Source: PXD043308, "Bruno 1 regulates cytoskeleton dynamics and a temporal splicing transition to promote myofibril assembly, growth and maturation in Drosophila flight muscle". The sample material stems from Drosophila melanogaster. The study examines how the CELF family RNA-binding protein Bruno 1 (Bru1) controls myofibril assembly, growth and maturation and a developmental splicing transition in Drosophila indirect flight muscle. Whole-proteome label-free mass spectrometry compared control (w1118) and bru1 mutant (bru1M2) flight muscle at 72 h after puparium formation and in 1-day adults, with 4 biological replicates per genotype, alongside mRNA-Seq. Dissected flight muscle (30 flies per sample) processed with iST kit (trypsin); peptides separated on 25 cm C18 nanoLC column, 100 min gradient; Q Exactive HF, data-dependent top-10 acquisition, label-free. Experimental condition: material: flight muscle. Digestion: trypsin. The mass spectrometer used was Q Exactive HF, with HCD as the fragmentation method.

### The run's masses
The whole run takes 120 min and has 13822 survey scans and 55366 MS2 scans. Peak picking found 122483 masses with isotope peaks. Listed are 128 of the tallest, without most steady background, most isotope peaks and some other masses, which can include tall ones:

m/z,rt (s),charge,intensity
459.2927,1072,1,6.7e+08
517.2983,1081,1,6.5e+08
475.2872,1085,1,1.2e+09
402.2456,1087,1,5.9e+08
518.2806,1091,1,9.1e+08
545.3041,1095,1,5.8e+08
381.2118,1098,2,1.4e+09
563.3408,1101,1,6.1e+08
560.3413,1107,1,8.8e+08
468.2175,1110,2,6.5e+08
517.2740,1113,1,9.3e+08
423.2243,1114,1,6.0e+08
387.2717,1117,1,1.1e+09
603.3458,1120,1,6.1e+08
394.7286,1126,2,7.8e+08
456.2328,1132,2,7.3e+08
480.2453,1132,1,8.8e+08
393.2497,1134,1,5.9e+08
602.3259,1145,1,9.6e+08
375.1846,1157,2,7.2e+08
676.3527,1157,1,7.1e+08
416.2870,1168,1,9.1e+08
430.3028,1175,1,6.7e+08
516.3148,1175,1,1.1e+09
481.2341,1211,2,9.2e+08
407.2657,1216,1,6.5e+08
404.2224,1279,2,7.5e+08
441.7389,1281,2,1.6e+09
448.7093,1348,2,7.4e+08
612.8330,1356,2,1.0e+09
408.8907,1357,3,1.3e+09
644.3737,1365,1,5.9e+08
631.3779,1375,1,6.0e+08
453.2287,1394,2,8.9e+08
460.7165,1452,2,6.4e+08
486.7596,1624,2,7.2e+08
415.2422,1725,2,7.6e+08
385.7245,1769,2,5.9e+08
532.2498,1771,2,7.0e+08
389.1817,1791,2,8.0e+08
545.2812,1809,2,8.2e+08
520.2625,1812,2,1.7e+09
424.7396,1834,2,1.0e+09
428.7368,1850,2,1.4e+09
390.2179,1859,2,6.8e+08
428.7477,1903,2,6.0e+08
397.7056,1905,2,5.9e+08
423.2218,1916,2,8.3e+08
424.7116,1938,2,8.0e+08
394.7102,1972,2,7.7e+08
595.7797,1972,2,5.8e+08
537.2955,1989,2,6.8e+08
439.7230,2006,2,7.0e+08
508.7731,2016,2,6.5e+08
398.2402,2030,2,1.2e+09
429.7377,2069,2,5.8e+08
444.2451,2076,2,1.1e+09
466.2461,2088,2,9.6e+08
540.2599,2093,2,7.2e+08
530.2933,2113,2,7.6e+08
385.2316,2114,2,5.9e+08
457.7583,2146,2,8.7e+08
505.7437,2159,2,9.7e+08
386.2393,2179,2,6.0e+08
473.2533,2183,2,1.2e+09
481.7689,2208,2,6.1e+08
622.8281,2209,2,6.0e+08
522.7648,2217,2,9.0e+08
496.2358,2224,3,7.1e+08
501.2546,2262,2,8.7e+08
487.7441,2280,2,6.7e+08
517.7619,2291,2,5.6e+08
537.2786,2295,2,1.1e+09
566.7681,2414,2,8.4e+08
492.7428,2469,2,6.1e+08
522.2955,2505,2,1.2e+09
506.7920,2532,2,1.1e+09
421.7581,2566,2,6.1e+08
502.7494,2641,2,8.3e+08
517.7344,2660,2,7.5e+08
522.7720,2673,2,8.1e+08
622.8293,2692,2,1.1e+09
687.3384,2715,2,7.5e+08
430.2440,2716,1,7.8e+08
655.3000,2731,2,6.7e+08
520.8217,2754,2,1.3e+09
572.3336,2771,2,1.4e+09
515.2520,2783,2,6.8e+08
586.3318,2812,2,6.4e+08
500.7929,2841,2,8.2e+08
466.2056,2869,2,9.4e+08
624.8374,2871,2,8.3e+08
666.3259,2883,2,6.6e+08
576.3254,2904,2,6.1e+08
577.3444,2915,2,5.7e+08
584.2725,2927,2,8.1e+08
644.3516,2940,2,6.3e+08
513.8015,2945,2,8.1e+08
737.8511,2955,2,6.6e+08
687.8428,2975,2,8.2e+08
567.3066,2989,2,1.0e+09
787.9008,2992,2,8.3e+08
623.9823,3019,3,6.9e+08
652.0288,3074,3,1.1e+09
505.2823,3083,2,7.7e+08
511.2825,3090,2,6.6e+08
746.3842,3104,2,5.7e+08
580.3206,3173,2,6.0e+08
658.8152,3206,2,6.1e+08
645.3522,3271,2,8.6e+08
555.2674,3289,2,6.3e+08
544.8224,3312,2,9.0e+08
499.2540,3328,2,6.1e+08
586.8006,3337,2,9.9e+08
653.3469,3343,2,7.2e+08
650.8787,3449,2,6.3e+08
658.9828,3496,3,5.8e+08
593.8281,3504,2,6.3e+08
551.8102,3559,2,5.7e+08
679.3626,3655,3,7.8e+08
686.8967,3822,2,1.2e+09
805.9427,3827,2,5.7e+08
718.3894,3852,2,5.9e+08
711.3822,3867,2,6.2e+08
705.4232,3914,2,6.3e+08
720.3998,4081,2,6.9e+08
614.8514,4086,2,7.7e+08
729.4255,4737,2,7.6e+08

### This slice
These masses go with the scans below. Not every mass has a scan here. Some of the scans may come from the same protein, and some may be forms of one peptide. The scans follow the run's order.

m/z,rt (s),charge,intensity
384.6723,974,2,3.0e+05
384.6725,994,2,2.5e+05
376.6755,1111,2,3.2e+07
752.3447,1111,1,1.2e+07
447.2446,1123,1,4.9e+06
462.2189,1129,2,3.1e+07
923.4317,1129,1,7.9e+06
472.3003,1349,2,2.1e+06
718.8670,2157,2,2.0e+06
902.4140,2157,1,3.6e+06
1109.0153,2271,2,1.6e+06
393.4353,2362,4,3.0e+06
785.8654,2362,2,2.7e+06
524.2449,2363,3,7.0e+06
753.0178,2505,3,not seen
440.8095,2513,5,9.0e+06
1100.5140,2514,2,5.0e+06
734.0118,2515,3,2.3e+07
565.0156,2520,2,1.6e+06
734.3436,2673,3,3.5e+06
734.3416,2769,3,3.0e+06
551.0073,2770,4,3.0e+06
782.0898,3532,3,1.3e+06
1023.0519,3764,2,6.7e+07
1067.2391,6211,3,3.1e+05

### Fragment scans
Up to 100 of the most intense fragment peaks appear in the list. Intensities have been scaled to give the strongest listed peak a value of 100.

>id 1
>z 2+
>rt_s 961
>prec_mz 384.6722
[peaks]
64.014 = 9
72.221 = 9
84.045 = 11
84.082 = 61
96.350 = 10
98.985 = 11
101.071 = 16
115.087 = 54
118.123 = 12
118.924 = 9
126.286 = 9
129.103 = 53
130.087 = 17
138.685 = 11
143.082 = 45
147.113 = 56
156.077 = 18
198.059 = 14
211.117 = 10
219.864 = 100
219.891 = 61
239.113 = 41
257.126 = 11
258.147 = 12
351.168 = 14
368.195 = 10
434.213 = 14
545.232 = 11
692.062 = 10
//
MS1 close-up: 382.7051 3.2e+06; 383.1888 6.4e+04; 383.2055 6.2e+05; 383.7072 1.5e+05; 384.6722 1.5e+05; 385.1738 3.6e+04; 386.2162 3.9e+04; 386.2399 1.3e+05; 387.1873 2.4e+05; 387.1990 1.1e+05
Identified fragments: 84.082 -> imm K-NH3, 147.113 -> y1+, 115.087 -> a2+, 129.103 -> y1-H2O+, 143.082 -> b2+, 130.087 -> y1-NH3+, 101.071 -> imm Q, 351.168 -> y3+, 84.045 -> imm Q-NH3
Assignment: AAQM(+15.99)GM(+15.99)K
Confidence: 0.95
Alternative assignments: -

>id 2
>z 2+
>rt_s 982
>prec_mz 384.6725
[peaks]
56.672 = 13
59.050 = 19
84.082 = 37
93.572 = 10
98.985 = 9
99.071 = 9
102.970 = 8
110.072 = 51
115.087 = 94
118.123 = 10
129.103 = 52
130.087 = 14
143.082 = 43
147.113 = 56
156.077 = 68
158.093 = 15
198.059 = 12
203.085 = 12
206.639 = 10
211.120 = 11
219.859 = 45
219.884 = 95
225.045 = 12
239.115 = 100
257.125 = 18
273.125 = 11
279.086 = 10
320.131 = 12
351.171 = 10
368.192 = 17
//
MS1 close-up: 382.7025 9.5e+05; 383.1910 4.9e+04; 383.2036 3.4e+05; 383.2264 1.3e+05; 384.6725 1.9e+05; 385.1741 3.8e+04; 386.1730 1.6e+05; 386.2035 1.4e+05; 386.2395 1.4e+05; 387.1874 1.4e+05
The same precursor as scan 1 and at about the same time. Recurring here: scan 1's b2+, y1+ and y3+.
Identified fragments: 115.087 -> a2+, 147.113 -> y1+, 129.103 -> y1-H2O+, 143.082 -> b2+, 84.082 -> imm K-NH3, 130.087 -> y1-NH3+, 351.171 -> y3+
Assignment: AAQM(+15.99)GM(+15.99)K
Confidence: 0.95
Alternative assignments: -

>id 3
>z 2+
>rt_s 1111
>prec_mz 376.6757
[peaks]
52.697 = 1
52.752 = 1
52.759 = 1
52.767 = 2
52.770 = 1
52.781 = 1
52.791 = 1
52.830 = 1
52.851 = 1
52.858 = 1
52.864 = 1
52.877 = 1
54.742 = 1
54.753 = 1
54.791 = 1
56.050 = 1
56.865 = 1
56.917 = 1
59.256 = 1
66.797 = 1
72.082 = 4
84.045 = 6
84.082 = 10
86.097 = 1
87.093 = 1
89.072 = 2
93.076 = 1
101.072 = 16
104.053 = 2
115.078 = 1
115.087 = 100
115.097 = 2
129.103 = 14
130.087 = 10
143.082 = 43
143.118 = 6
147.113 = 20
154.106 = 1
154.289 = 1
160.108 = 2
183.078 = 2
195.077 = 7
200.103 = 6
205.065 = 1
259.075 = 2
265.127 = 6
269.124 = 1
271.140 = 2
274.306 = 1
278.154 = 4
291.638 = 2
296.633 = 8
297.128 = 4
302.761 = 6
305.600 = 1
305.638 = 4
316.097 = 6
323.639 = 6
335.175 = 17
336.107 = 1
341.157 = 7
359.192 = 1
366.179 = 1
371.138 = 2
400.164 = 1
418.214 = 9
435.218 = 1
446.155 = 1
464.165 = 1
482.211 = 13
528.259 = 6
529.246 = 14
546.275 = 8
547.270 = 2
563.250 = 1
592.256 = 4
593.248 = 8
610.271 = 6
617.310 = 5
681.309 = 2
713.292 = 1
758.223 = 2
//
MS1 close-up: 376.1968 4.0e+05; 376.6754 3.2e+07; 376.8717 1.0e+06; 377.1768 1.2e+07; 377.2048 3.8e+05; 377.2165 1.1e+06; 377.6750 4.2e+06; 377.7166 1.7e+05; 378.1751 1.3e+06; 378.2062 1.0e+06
Against scan 1, the neutral mass is about 15.99 Da lighter. Recurring here: scan 1's b2+ and y1+. Shifted by that mass: that scan's y3+ to 335.175.
Identified fragments: 115.087 -> a2+, 143.082 -> b2+, 147.113 -> y1+, 335.175 -> y3+, 101.072 -> imm Q, 129.103 -> y1-H2O+, 482.211 -> y4+, 130.087 -> y1-NH3+, 84.082 -> imm K-NH3, 418.214 -> y4-CH4SO+, 593.248 -> y5-NH3+, 546.275 -> y5-CH4SO+, 341.157 -> y6++, 84.045 -> imm Q-NH3, 200.103 -> int. AQ, 610.271 -> y5+, 617.310 -> y6-CH4SO+, 305.638 -> y5++, 297.128 -> y5-NH3++, 278.154 -> y2+, 681.309 -> y6+, 104.053 -> imm M, 271.140 -> b3+, 400.164 -> b4-H2O+, 205.065 -> int. M(+15.99)G, 464.165 -> int. QM(+15.99)GM, 336.107 -> int. M(+15.99)GM
Assignment: AAQM(+15.99)GMK
Confidence: 0.99
Alternative assignments: -

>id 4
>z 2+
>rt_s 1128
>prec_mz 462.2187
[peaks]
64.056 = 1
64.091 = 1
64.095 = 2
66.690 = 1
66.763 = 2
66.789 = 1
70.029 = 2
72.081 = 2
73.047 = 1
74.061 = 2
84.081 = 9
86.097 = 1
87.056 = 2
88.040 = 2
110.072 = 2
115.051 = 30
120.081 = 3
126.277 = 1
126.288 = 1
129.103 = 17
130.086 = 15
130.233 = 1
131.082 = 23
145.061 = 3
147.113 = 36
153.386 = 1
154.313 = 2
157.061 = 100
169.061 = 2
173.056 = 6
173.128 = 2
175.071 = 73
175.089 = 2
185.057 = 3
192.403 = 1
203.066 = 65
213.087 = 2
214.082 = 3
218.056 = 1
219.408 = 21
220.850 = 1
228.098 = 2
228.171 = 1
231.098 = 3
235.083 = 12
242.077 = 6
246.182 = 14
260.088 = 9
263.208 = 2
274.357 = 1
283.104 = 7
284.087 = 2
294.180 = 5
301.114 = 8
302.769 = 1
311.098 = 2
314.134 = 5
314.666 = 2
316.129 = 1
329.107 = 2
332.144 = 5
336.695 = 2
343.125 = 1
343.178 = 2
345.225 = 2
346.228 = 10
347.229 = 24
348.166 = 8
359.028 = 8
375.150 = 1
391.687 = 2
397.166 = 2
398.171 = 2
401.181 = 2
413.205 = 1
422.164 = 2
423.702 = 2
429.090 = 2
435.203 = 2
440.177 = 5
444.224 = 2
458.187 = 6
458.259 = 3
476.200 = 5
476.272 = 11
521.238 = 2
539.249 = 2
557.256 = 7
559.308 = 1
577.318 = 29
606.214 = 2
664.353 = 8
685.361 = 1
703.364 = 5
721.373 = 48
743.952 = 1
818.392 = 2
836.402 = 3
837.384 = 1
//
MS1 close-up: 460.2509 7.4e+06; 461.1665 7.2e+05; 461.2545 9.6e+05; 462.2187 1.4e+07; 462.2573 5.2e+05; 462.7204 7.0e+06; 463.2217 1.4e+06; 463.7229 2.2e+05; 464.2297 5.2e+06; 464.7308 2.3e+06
Identified fragments: 175.071 -> a2+, 203.066 -> b2+, 721.373 -> y7+, 147.113 -> y1+, 577.318 -> y5+, 347.229 -> y3+, 129.103 -> y1-H2O+, 130.086 -> y1-NH3+, 246.182 -> y2+, 476.272 -> y4+, 260.088 -> b3+, 84.081 -> imm K-NH3, 664.353 -> y6+, 242.077 -> b3-H2O+, 173.056 -> int. DG, 703.364 -> y7-H2O+, 332.144 -> int. TET, 314.134 -> int. TET-H2O, 185.057 -> b2-H2O+, 836.402 -> y8+, 145.061 -> int. GS, 231.098 -> int. TE, 458.259 -> y4-H2O+, 329.107 -> b4-H2O+, 88.040 -> imm D, 72.081 -> imm V, 213.087 -> int. TE-H2O, 74.061 -> imm T, 818.392 -> y8-H2O+, 228.171 -> y2-H2O+, 559.308 -> y5-H2O+, 375.150 -> int. GSTE
Assignment: SDGSTETVK
Confidence: 0.99
Alternative assignments: -

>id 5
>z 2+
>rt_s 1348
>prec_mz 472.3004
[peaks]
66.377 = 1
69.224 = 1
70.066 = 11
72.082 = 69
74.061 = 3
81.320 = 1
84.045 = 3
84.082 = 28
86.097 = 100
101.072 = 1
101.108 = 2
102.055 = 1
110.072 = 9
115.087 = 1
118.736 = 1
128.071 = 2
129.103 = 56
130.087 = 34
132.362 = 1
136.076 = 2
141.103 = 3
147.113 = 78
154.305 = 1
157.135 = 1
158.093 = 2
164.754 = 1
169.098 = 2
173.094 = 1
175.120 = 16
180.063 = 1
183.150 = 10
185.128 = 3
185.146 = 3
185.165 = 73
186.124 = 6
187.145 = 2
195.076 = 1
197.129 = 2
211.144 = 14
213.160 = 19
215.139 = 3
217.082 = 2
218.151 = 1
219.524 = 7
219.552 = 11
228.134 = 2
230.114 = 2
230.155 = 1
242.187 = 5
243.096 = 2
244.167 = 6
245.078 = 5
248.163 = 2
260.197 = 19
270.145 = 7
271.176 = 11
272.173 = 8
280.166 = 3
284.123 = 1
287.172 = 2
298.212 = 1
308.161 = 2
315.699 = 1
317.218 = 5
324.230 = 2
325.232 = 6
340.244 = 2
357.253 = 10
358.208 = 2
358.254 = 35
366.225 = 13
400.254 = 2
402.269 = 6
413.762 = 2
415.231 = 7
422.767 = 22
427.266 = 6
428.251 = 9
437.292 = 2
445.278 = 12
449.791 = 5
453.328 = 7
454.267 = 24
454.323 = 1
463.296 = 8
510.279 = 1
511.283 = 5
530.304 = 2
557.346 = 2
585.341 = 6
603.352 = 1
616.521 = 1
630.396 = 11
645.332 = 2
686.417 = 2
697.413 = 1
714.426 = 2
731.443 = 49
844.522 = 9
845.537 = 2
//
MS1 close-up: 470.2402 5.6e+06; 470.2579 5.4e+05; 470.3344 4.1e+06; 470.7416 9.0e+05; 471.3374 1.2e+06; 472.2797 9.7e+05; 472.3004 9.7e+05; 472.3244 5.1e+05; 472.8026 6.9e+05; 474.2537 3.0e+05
Identified fragments: 86.097 -> imm L/I, 147.113 -> y1+, 185.165 -> a2+, 72.082 -> imm V, 129.103 -> y1-H2O+, 731.443 -> y6+, 130.087 -> y1-NH3+, 84.082 -> imm K-NH3, 422.767 -> y7++, 260.197 -> y2+, 213.160 -> b2+, 366.225 -> y6++, 445.278 -> y4+, 630.396 -> y5+, 428.251 -> y4-NH3+, 844.522 -> y7+, 463.296 -> precursor-H2O++, 415.231 -> int. TK(+57.02)Q, 427.266 -> y4-H2O+, 317.218 -> y3+, 242.187 -> y2-H2O+, 74.061 -> imm T, 215.139 -> int. LT, 84.045 -> imm Q-NH3, 400.254 -> int. LTK(+57.02), 197.129 -> int. LT-H2O, 287.172 -> int. TK(+57.02), 413.762 -> y7-H2O++, 187.145 -> int. LT-CO, 101.108 -> imm K, 101.072 -> imm Q, 315.699 -> y5++
Assignment: VLTK(+57.02)QGLK
Confidence: 0.90
Alternative assignments: -

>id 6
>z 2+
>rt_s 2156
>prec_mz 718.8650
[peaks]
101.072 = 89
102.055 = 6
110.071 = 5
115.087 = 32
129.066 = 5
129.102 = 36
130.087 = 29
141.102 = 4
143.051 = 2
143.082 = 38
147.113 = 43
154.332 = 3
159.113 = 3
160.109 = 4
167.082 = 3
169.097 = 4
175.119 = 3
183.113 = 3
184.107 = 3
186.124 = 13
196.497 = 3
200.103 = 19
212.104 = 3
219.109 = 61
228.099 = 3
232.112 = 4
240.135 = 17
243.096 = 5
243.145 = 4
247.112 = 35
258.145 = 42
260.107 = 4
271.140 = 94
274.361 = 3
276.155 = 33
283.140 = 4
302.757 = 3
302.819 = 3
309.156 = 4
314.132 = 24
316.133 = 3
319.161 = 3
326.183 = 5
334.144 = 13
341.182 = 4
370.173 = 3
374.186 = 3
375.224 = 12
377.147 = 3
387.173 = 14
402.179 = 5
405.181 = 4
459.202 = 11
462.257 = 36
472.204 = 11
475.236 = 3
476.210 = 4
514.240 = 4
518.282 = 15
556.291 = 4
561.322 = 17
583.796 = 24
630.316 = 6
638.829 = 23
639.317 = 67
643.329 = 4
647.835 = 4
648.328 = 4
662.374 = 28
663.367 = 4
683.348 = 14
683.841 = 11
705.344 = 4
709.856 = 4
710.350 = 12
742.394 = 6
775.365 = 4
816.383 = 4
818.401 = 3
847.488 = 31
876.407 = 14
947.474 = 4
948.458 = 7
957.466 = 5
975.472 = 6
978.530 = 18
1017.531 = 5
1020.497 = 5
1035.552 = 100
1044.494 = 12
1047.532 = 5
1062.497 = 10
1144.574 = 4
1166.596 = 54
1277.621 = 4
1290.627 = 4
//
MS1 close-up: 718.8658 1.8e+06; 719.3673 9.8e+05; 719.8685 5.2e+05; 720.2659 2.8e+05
Compared with scan 3, the neutral mass is about 684.38 Da heavier. The peaks in common include scan 3's b2+, b3+ and y1+. Shifted by that mass, divided by the ion's charge: that scan's y4+ to 1166.596 (y10+ here), y5++ to 647.835 (y11++ here), y6++ to 683.348 (y12++ here).
Identified fragments: 1035.552 -> y9+, 271.140 -> b3+, 101.072 -> imm Q, 639.317 -> y11-NH3++, 1166.596 -> y10+, 147.113 -> y1+, 258.145 -> y2-H2O+, 143.082 -> b2+, 462.257 -> y4+, 129.102 -> y1-H2O+, 276.155 -> y2+, 115.087 -> a2+, 847.488 -> y7+, 130.087 -> y1-NH3+, 662.374 -> y6+, 583.796 -> y10++, 638.829 -> y11-H2O++, 200.103 -> int. AQ, 978.530 -> y8+, 561.322 -> y5+, 518.282 -> y9++, 683.348 -> y12++, 876.407 -> b8+, 375.224 -> y3+, 1044.494 -> b10-H2O+, 710.350 -> precursor-NH3++, 459.202 -> b5+, 1062.497 -> b10+, 975.472 -> b9+, 102.055 -> imm E, 1017.531 -> y9-H2O+, 957.466 -> b9-H2O+, 402.179 -> b4+, 709.856 -> precursor-H2O++, 647.835 -> y11++, 1277.621 -> y11-NH3+, 232.112 -> int. QM-CO, 260.107 -> int. QM, 1290.627 -> b12+, 775.365 -> b7+, 243.145 -> a3+, 475.236 -> int. GMK(+57.02)T, 374.186 -> a4+
Assignment: AAQMGMK(+57.02)TVSVEK
Confidence: 0.75
Alternative assignments: -

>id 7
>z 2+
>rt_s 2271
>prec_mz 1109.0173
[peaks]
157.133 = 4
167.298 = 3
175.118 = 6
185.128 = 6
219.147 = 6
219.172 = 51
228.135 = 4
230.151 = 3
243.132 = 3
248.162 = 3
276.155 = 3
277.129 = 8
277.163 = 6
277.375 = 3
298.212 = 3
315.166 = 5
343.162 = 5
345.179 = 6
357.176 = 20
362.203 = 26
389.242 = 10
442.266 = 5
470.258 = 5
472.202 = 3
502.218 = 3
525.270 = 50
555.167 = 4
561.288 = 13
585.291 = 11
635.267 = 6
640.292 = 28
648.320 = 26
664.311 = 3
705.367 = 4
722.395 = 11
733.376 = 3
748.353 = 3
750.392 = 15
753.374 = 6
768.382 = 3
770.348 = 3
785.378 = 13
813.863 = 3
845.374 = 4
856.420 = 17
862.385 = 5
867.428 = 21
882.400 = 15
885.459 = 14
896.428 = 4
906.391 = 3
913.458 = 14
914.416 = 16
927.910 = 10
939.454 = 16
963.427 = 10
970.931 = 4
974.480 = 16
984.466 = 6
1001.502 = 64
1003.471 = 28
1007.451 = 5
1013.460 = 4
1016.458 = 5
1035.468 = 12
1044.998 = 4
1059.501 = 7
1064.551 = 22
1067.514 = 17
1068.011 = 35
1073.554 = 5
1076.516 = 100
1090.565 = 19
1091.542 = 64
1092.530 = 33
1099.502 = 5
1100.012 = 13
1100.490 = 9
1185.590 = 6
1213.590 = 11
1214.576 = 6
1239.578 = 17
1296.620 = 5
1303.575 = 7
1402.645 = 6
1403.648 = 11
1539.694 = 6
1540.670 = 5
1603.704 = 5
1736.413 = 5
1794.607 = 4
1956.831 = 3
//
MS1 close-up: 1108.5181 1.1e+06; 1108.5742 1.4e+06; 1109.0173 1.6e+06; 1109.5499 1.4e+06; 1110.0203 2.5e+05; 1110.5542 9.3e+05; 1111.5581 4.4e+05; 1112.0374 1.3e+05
Identified fragments: 1076.516 -> b9+, 1003.471 -> y9+, 648.320 -> y6+, 1239.578 -> y11-CH4SO+, 856.420 -> y8+, 939.454 -> y9-CH4SO+, 750.392 -> b7+, 885.459 -> a8+, 913.458 -> b8+, 785.378 -> y7+, 561.288 -> y5+, 1100.012 -> precursor-NH3++, 1035.468 -> b18++, 1403.648 -> y12-CH4SO+ M+1, 1213.590 -> b10+, 722.395 -> a7+, 389.242 -> y3+, 1059.501 -> b9-NH3+, 1303.575 -> y11+, 1185.590 -> a10+, 1402.645 -> y12-CH4SO+, 1539.694 -> y13-CH4SO+, 185.128 -> b2+, 1099.502 -> precursor-H2O++, 1603.704 -> y13+, 1007.451 -> y17-H2O++, 1296.620 -> b11-CH4SO+, 1016.458 -> y17++, 970.931 -> b17++, 157.133 -> a2+, 896.428 -> b8-NH3+, 733.376 -> b7-NH3+, 298.212 -> b3+, 276.155 -> y2+
Assignment: ALLNNSHYYHM(+15.99)AHSGDLEK isolated at M+1
Confidence: 0.99
Alternative assignments: -

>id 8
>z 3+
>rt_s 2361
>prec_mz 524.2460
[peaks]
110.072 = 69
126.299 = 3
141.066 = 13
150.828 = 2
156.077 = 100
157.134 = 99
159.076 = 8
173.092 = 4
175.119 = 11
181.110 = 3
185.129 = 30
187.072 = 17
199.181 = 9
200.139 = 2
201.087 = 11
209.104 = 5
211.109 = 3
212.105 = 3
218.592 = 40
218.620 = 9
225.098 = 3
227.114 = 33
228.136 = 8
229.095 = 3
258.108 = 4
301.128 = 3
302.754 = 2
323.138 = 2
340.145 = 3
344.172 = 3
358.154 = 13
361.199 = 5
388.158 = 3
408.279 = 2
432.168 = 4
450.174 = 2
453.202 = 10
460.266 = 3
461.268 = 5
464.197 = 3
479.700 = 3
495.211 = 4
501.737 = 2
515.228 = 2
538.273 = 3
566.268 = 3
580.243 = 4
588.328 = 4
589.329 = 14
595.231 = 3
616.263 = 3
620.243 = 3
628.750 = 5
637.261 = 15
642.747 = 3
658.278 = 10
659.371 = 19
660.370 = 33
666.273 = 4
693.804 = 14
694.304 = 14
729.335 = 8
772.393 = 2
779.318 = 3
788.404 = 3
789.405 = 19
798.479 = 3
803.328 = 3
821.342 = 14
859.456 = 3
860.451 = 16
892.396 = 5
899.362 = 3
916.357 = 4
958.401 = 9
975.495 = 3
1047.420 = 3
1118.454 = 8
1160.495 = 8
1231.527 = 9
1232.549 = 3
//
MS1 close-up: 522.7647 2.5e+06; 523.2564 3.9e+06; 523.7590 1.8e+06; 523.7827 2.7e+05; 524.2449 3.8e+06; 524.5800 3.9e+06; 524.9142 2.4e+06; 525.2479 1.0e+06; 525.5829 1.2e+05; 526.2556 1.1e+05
Identified fragments: 156.077 -> y1+, 157.134 -> a2+, 110.072 -> imm H, 227.114 -> y2+, 185.129 -> b2+, 637.261 -> y10++, 694.304 -> y11++ M+1, 693.804 -> y11++, 821.342 -> y6+, 358.154 -> y3+, 658.278 -> y5+, 958.401 -> y7+, 228.136 -> int. LN, 628.750 -> y10-NH3++, 209.104 -> y2-H2O+, 495.211 -> y4+, 580.243 -> y9++, 432.168 -> int. YHM, 225.098 -> int. SH, 479.700 -> y7++, 301.128 -> int. HY, 595.231 -> int. YYHM, 229.095 -> int. NN, 340.145 -> y3-H2O+, 200.139 -> int. LN-CO
Assignment: ALLNNSHYYHMAH
Confidence: 0.99
Alternative assignments: -

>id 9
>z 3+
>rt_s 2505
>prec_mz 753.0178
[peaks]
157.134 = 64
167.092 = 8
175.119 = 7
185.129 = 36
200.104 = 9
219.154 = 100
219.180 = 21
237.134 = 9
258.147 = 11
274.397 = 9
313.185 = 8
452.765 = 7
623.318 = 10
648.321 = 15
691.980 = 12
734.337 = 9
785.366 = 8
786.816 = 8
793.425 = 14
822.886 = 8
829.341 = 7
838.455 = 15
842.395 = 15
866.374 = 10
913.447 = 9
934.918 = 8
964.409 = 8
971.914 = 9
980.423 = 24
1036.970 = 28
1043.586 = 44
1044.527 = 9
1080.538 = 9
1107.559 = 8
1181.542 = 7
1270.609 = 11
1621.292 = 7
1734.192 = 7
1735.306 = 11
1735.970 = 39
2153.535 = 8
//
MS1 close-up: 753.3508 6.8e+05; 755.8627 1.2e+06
Identified fragments: 157.134 -> a2+, 185.129 -> b2+, 1036.970 -> y17++, 980.423 -> y16++, 842.395 -> y7+, 648.321 -> y6+, 258.147 -> y2-H2O+, 866.374 -> y14++, 913.447 -> b8+, 971.914 -> y16-NH3++, 934.918 -> b16++, 1181.542 -> y10+
Assignment: ALLNNSHYYHMAH(+57.02)SGDLEK
Confidence: 0.35
Alternative assignments: -

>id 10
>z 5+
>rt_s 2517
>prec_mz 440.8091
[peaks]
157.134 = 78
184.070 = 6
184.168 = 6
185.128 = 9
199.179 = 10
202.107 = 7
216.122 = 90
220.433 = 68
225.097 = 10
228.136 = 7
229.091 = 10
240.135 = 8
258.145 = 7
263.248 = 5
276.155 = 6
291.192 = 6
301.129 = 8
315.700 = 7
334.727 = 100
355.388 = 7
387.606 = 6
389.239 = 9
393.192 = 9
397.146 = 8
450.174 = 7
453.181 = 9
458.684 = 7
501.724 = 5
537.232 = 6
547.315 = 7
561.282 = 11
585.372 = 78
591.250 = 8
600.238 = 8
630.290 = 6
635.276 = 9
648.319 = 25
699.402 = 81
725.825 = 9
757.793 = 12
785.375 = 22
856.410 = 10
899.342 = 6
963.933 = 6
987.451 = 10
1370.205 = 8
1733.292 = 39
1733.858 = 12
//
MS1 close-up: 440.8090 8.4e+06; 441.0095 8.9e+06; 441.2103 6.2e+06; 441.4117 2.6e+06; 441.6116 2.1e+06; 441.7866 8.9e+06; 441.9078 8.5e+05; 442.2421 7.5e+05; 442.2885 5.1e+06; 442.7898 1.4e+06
Relative to scan 8, the neutral mass is about 629.29 Da heavier. Recurring here: that scan's b2+. Moved by the same mass: scan 8's y1+ to 785.375 (y7+ here), y2+ to 856.410 (y8+ here), y3+ to 987.451 (y9+ here).
Identified fragments: 157.134 -> a2+, 648.319 -> y6+, 785.375 -> y7+, 561.282 -> y5+, 987.451 -> y9+, 856.410 -> y8+, 185.128 -> b2+, 393.192 -> y7++, 635.276 -> y11-H2O++, 725.825 -> y12++, 389.239 -> y3+, 453.181 -> int. NNSH, 397.146 -> int. HSGD, 258.145 -> y2-H2O+, 276.155 -> y2+
Assignment: ALLNNSHYYHMAHSGDLEK
Confidence: 0.99
Alternative assignments: -

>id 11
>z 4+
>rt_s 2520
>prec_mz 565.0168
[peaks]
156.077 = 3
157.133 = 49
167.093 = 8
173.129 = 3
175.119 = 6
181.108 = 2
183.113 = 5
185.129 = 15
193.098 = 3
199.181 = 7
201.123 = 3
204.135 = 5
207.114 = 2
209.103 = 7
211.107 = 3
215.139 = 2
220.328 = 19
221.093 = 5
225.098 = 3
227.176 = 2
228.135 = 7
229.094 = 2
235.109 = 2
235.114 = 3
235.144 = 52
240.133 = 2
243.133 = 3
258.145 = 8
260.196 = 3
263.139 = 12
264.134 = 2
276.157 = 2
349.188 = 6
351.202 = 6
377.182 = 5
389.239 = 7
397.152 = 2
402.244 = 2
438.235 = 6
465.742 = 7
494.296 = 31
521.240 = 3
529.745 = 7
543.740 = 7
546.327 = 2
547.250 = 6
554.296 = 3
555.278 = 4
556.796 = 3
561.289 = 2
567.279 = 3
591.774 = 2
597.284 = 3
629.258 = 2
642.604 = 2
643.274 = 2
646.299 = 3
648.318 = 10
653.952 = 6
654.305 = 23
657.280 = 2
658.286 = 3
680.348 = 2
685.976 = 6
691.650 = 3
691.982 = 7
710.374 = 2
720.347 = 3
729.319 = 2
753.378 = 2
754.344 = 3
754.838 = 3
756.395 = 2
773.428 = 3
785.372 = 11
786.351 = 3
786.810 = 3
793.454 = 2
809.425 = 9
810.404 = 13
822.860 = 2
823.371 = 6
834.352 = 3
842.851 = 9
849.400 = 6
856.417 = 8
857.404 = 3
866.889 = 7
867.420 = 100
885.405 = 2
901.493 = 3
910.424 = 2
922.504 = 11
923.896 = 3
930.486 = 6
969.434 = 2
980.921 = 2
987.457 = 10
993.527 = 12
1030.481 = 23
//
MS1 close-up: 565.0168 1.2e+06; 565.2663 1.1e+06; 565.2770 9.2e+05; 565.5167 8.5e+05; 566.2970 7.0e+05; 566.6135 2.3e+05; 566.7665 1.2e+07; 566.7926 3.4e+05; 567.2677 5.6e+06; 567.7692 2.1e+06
Identified fragments: 157.133 -> a2+, 185.129 -> b2+, 785.372 -> y7+, 648.318 -> y6+, 987.457 -> y9+, 856.417 -> y8+, 258.145 -> y2-H2O+, 389.239 -> y3+, 653.952 -> y16+++, 754.344 -> y12++, 691.650 -> y17+++, 822.860 -> y13++, 276.157 -> y2+, 561.289 -> y5+, 969.434 -> y9-H2O+
Assignment: ALLNNSHYYH(+57.02)MAHSGDLEK
Confidence: 0.45
Alternative assignments: ALLNNSH(+57.02)YYHMAHSGDLEK (prob. 0.25)
The fragments leave the site open.

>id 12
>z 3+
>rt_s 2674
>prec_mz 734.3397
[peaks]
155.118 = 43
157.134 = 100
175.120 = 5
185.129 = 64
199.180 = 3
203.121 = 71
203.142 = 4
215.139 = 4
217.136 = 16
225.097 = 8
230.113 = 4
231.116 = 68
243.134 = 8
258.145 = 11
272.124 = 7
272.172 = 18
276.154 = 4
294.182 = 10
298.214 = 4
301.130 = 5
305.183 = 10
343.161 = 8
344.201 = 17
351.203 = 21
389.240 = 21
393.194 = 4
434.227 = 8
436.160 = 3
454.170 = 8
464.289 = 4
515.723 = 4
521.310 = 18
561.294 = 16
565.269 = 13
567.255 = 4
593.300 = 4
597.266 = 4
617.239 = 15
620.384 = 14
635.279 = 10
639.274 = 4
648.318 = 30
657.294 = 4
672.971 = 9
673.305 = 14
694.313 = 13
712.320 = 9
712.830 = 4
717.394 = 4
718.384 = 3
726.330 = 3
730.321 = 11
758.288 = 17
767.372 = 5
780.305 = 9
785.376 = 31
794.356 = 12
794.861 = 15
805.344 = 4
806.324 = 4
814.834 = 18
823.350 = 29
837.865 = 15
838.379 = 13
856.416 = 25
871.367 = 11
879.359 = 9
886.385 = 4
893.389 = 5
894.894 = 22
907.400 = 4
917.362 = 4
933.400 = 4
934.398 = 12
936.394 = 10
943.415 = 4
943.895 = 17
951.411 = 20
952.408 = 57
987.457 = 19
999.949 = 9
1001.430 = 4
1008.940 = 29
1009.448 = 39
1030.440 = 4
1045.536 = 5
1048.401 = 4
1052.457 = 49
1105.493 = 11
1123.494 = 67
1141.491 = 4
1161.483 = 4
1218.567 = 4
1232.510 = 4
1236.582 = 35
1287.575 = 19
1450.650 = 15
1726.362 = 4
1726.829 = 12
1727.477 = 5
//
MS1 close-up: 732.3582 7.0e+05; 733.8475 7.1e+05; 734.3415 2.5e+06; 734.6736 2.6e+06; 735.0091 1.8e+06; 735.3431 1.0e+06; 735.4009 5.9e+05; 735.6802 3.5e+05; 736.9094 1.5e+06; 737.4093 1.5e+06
Against scan 10, this peptide measures about 0.99 Da heavier. Shared peaks include scan 10's y2+, y3+, y5+, y6+, y7+, y7++, y8+ and y9+.
Identified fragments: 157.134 -> a2+, 185.129 -> b2+, 952.408 -> y16++, 1009.448 -> y17++ M+1, 785.376 -> y7+, 648.318 -> y6+, 1008.940 -> y17++, 856.416 -> y8+, 894.894 -> y15++, 389.240 -> y3+, 1287.575 -> y11+, 987.457 -> y9+, 943.895 -> y16-NH3++, 561.294 -> y5+, 1450.650 -> y12+, 837.865 -> y14++, 794.861 -> y13++ M+1, 673.305 -> b11++, 794.356 -> y13++, 258.145 -> y2-H2O+, 635.279 -> y11-H2O++, 672.971 -> y17+++, 999.949 -> y17-H2O++, 454.170 -> int. N(+0.98)NSH, 343.161 -> int. LN(+0.98)N, 767.372 -> y7-H2O+, 276.154 -> y2+, 393.194 -> y7++, 886.385 -> y15-NH3++, 943.415 -> y16-H2O++, 298.214 -> b3+
Assignment: ALLN(+0.98)NSHYYHMAHSGDLEK
Confidence: 0.95
Alternative assignments: -

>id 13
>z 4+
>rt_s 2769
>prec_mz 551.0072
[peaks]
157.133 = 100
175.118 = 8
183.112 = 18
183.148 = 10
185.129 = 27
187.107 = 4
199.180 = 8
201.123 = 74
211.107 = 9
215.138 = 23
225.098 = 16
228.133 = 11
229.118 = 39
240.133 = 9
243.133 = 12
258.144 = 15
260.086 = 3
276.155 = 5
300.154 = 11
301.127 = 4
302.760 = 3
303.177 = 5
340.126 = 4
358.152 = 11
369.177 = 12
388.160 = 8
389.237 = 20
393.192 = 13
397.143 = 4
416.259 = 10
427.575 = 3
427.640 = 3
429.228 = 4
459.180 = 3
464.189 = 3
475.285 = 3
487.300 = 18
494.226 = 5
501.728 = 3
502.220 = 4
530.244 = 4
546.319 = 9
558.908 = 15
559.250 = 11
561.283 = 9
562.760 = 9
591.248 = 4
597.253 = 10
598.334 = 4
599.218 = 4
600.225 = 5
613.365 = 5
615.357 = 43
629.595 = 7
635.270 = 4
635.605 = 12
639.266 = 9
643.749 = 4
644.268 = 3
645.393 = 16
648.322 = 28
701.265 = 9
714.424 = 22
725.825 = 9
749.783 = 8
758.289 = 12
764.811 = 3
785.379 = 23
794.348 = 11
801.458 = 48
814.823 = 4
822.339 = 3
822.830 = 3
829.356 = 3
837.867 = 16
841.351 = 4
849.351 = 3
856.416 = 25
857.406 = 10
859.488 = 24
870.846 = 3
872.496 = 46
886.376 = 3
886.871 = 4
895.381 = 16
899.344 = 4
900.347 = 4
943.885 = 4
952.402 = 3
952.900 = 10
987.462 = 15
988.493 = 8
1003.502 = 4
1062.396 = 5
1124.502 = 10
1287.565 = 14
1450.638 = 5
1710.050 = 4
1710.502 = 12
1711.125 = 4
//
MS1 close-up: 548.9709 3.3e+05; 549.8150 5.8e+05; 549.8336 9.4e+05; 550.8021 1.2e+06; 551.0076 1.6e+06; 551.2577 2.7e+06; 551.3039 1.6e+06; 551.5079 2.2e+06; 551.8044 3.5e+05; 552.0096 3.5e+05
Same neutral mass as scan 12, at another charge, but 2 min later. A modification may sit on another residue here, which would move the fragments between the two sites. Shared peaks include scan 12's y7++, y8+, y9+, y11+, y12+, y13++, y14++ and y16++.
Identified fragments: 157.133 -> a2+, 648.322 -> y6+, 185.129 -> b2+, 856.416 -> y8+, 785.379 -> y7+, 389.237 -> y3+, 895.381 -> y15++, 837.867 -> y14++, 987.462 -> y9+, 258.144 -> y2-H2O+, 558.908 -> y14+++, 1287.565 -> y11+, 393.192 -> y7++, 794.348 -> y13++, 1124.502 -> y10+, 597.253 -> y15+++, 561.283 -> y5+, 562.760 -> y10++, 725.825 -> y12++, 388.160 -> int. SHY, 276.155 -> y2+, 1450.638 -> y12+, 494.226 -> y9++, 943.885 -> y16-NH3++, 635.270 -> y16+++, 397.143 -> int. HSGD, 340.126 -> int. N(+0.98)SH, 886.871 -> y15-NH3++, 530.244 -> b9-H2O++, 952.402 -> y16++, 464.189 -> int. HYY, 829.356 -> y14-NH3++, 260.086 -> int. SGD, 886.376 -> y15-H2O++
Assignment: ALLNN(+0.98)SHYYHMAHSGDLEK
Confidence: 0.90
Alternative assignments: ALLN(+0.98)NSHYYHMAHSGDLEK (prob. 0.05)
The fragments leave the site open.

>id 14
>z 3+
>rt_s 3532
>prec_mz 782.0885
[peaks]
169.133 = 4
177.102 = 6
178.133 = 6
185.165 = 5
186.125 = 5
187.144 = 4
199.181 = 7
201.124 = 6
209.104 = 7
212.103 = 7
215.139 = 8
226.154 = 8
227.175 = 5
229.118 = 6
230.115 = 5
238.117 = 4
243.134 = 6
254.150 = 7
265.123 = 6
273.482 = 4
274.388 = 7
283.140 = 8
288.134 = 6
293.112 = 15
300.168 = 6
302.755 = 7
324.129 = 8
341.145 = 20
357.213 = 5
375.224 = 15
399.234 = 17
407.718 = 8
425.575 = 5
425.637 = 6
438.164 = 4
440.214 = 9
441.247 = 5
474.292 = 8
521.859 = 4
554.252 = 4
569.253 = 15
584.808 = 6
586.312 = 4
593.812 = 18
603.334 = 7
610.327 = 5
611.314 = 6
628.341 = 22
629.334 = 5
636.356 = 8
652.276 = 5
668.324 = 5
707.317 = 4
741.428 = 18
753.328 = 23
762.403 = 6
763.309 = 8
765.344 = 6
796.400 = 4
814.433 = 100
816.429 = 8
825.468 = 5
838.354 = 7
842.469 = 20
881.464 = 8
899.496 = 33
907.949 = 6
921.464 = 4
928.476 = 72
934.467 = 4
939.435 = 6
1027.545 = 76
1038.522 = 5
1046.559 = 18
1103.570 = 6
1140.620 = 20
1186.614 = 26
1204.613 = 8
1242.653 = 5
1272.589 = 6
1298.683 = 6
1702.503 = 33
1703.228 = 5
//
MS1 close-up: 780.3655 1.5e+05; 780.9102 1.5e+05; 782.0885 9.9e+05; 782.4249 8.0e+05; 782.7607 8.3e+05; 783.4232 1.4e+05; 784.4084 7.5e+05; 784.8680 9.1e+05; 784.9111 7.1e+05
Identified fragments: 814.433 -> y7+, 1027.545 -> y9+, 928.476 -> y8+, 899.496 -> b8+, 1186.614 -> b11-H2O+, 628.341 -> b5+, 842.469 -> b7+, 1140.620 -> y10+, 341.145 -> int. PNE, 741.428 -> b6+, 593.812 -> b11-H2O++, 1046.559 -> b9+, 399.234 -> b3+, 569.253 -> int. PNEVE, 375.224 -> y3+, 440.214 -> int. PNEV, 474.292 -> y4+, 1204.613 -> b11+, 215.139 -> int. LT, 407.718 -> y7++, 283.140 -> b2-NH3+, 603.334 -> y5+, 212.103 -> int. NP, 1103.570 -> b10+, 201.124 -> int. VT, 1298.683 -> y12+, 229.118 -> int. EV, 611.314 -> b5-NH3+, 300.168 -> b2+, 441.247 -> b8-H2O++, 357.213 -> y3-H2O+, 230.115 -> int. TQ, 610.327 -> b5-H2O+, 668.324 -> int. PNEVEV, 187.144 -> int. LT-CO, 586.312 -> y5-NH3+
Assignment: NK(+57.02)VTQLTGFGTIVNPNEVEVK
Confidence: 0.60
Alternative assignments: (+57.02)-NKVTQLTGFGTIVNPNEVEVK (prob. 0.15)
The fragments leave the site open.

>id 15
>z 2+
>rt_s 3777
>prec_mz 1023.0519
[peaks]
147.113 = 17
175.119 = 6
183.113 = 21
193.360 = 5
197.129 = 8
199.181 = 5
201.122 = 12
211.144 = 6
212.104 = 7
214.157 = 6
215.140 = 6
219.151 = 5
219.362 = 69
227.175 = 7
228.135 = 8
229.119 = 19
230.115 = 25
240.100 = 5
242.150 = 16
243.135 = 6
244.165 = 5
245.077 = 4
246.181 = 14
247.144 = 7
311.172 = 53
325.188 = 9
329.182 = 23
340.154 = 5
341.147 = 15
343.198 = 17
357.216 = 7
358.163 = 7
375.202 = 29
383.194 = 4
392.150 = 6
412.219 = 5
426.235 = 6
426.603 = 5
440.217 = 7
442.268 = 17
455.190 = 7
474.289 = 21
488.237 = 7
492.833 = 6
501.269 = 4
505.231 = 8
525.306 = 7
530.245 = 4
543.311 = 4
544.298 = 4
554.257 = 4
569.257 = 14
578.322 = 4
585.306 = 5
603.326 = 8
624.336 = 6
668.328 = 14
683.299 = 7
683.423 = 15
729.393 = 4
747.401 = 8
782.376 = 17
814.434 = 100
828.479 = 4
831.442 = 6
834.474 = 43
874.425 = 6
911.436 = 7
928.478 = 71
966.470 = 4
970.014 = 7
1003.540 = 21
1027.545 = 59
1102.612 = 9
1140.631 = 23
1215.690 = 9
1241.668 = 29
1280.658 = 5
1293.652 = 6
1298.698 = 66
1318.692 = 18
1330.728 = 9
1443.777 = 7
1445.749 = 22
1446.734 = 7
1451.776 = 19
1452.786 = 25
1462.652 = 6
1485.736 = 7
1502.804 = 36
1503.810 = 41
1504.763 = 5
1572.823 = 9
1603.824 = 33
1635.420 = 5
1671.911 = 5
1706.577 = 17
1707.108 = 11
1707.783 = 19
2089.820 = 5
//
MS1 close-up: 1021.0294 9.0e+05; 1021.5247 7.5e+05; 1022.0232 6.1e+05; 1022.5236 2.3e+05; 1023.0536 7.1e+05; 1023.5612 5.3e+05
Identified fragments: 814.434 -> y7+, 928.478 -> y8+, 1298.698 -> y12+, 1027.545 -> y9+, 311.172 -> b3-H2O+, 1503.810 -> y14+ M+1, 1502.804 -> y14+, 1603.824 -> y15+, 1241.668 -> y11+, 230.115 -> int. TQ, 329.182 -> b3+, 1140.631 -> y10+, 1445.749 -> y13+, 183.113 -> b2-H2O+, 474.289 -> y4+, 229.119 -> int. EV, 147.113 -> y1+, 442.268 -> b4+, 343.198 -> int. TQL, 242.150 -> int. QL, 341.147 -> int. PNE, 569.257 -> int. PNEVE, 246.181 -> y2+, 668.328 -> int. PNEVEV, 201.122 -> b2+, 325.188 -> int. TQL-H2O, 603.326 -> y5+, 747.401 -> b7+, 197.129 -> int. LT-H2O, 455.190 -> int. NPNE, 358.163 -> int. EVE, 1485.736 -> y14-NH3+, 525.306 -> b5-H2O+, 212.104 -> int. NP, 357.216 -> y3-H2O+, 911.436 -> y8-NH3+, 440.217 -> int. PNEV, 214.157 -> int. QL-CO, 215.140 -> int. LT, 543.311 -> b5+, 729.393 -> b7-H2O+
Assignment: VTQLTGFGTIVNPNEVEVK
Confidence: 0.99
Alternative assignments: -

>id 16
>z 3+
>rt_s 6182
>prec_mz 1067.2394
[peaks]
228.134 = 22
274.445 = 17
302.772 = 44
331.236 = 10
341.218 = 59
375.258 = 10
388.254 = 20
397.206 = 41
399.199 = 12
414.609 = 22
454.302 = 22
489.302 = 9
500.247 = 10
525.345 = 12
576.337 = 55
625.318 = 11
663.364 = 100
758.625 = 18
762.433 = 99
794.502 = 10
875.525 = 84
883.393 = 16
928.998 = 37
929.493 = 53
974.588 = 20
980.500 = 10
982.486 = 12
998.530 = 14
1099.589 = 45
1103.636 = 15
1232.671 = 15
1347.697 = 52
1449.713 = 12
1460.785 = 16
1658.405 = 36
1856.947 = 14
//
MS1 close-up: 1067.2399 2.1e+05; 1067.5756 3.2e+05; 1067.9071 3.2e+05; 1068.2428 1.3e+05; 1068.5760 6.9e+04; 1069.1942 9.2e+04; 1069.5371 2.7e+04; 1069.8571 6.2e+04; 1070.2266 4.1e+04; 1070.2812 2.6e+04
Identified fragments: 663.364 -> y7+, 762.433 -> y8+, 875.525 -> y9+, 341.218 -> b3+, 576.337 -> y6+, 929.493 -> y18++ M+1, 1347.697 -> y13+, 1099.589 -> b11+, 397.206 -> int. PGIE, 928.998 -> y18++, 454.302 -> b4+, 228.134 -> b2+, 974.588 -> y10+, 388.254 -> y4+, 1460.785 -> y14+, 1232.671 -> y12+, 1103.636 -> y11+, 399.199 -> int. PFPG, 525.345 -> b5+, 625.318 -> int. PGIEID, 331.236 -> y3+, 489.302 -> y5+
Assignment: NILIATGSEVTPFPGIEIDEEVIVSSTGALK
Confidence: 0.99
Alternative assignments: -

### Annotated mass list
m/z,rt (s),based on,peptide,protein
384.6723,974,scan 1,AAQM(+15.99)GM(+15.99)K,Dld
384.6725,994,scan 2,AAQM(+15.99)GM(+15.99)K,Dld
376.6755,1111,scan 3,AAQM(+15.99)GMK,Dld
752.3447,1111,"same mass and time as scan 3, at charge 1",AAQM(+15.99)GMK,Dld
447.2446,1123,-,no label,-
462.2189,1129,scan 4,SDGSTETVK,Dld
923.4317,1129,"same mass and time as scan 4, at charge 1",SDGSTETVK,Dld
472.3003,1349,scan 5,VLTK(+57.02)QGLK,Dld
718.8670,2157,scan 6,AAQMGMK(+57.02)TVSVEK (uncertain),"Dld, if the peptide is right"
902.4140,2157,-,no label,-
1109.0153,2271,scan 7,ALLNNSHYYHM(+15.99)AHSGDLEK isolated at M+1,Dld
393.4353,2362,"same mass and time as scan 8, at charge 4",ALLNNSHYYHMAH,Dld
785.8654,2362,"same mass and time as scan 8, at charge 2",ALLNNSHYYHMAH,Dld
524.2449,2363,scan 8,ALLNNSHYYHMAH,Dld
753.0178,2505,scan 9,ALLNNSHYYHMAH(+57.02)SGDLEK (only a guess),"Dld, if the peptide is right"
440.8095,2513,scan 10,ALLNNSHYYHMAHSGDLEK,Dld
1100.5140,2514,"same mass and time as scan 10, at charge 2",ALLNNSHYYHMAHSGDLEK,Dld
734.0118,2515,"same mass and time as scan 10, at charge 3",ALLNNSHYYHMAHSGDLEK,Dld
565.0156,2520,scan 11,ALLNNSHYYH(+57.02)MAHSGDLEK (only a guess),"Dld, if the peptide is right"
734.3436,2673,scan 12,ALLN(+0.98)NSHYYHMAHSGDLEK,Dld
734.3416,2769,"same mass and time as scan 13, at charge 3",ALLNN(+0.98)SHYYHMAHSGDLEK (site uncertain),Dld
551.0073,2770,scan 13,ALLNN(+0.98)SHYYHMAHSGDLEK (site uncertain),Dld
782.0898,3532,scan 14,NK(+57.02)VTQLTGFGTIVNPNEVEVK (uncertain),"Dld, if the peptide is right"
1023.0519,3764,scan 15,VTQLTGFGTIVNPNEVEVK,Dld
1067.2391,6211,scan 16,NILIATGSEVTPFPGIEIDEEVIVSSTGALK,Dld

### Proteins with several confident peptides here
- Scans 1, 2, 3, 4, 5, 7, 8, 10, 12, 13, 15 and 16: 7 peptides of Dihydrolipoyl dehydrogenase (Dld, Q9VVL7). These scans cover residues 56-62, 86-104, 143-161, 163-171, 174-204 and 260-267 of its 504 residues. Scans 6, 9, 11 and 14 may belong here too.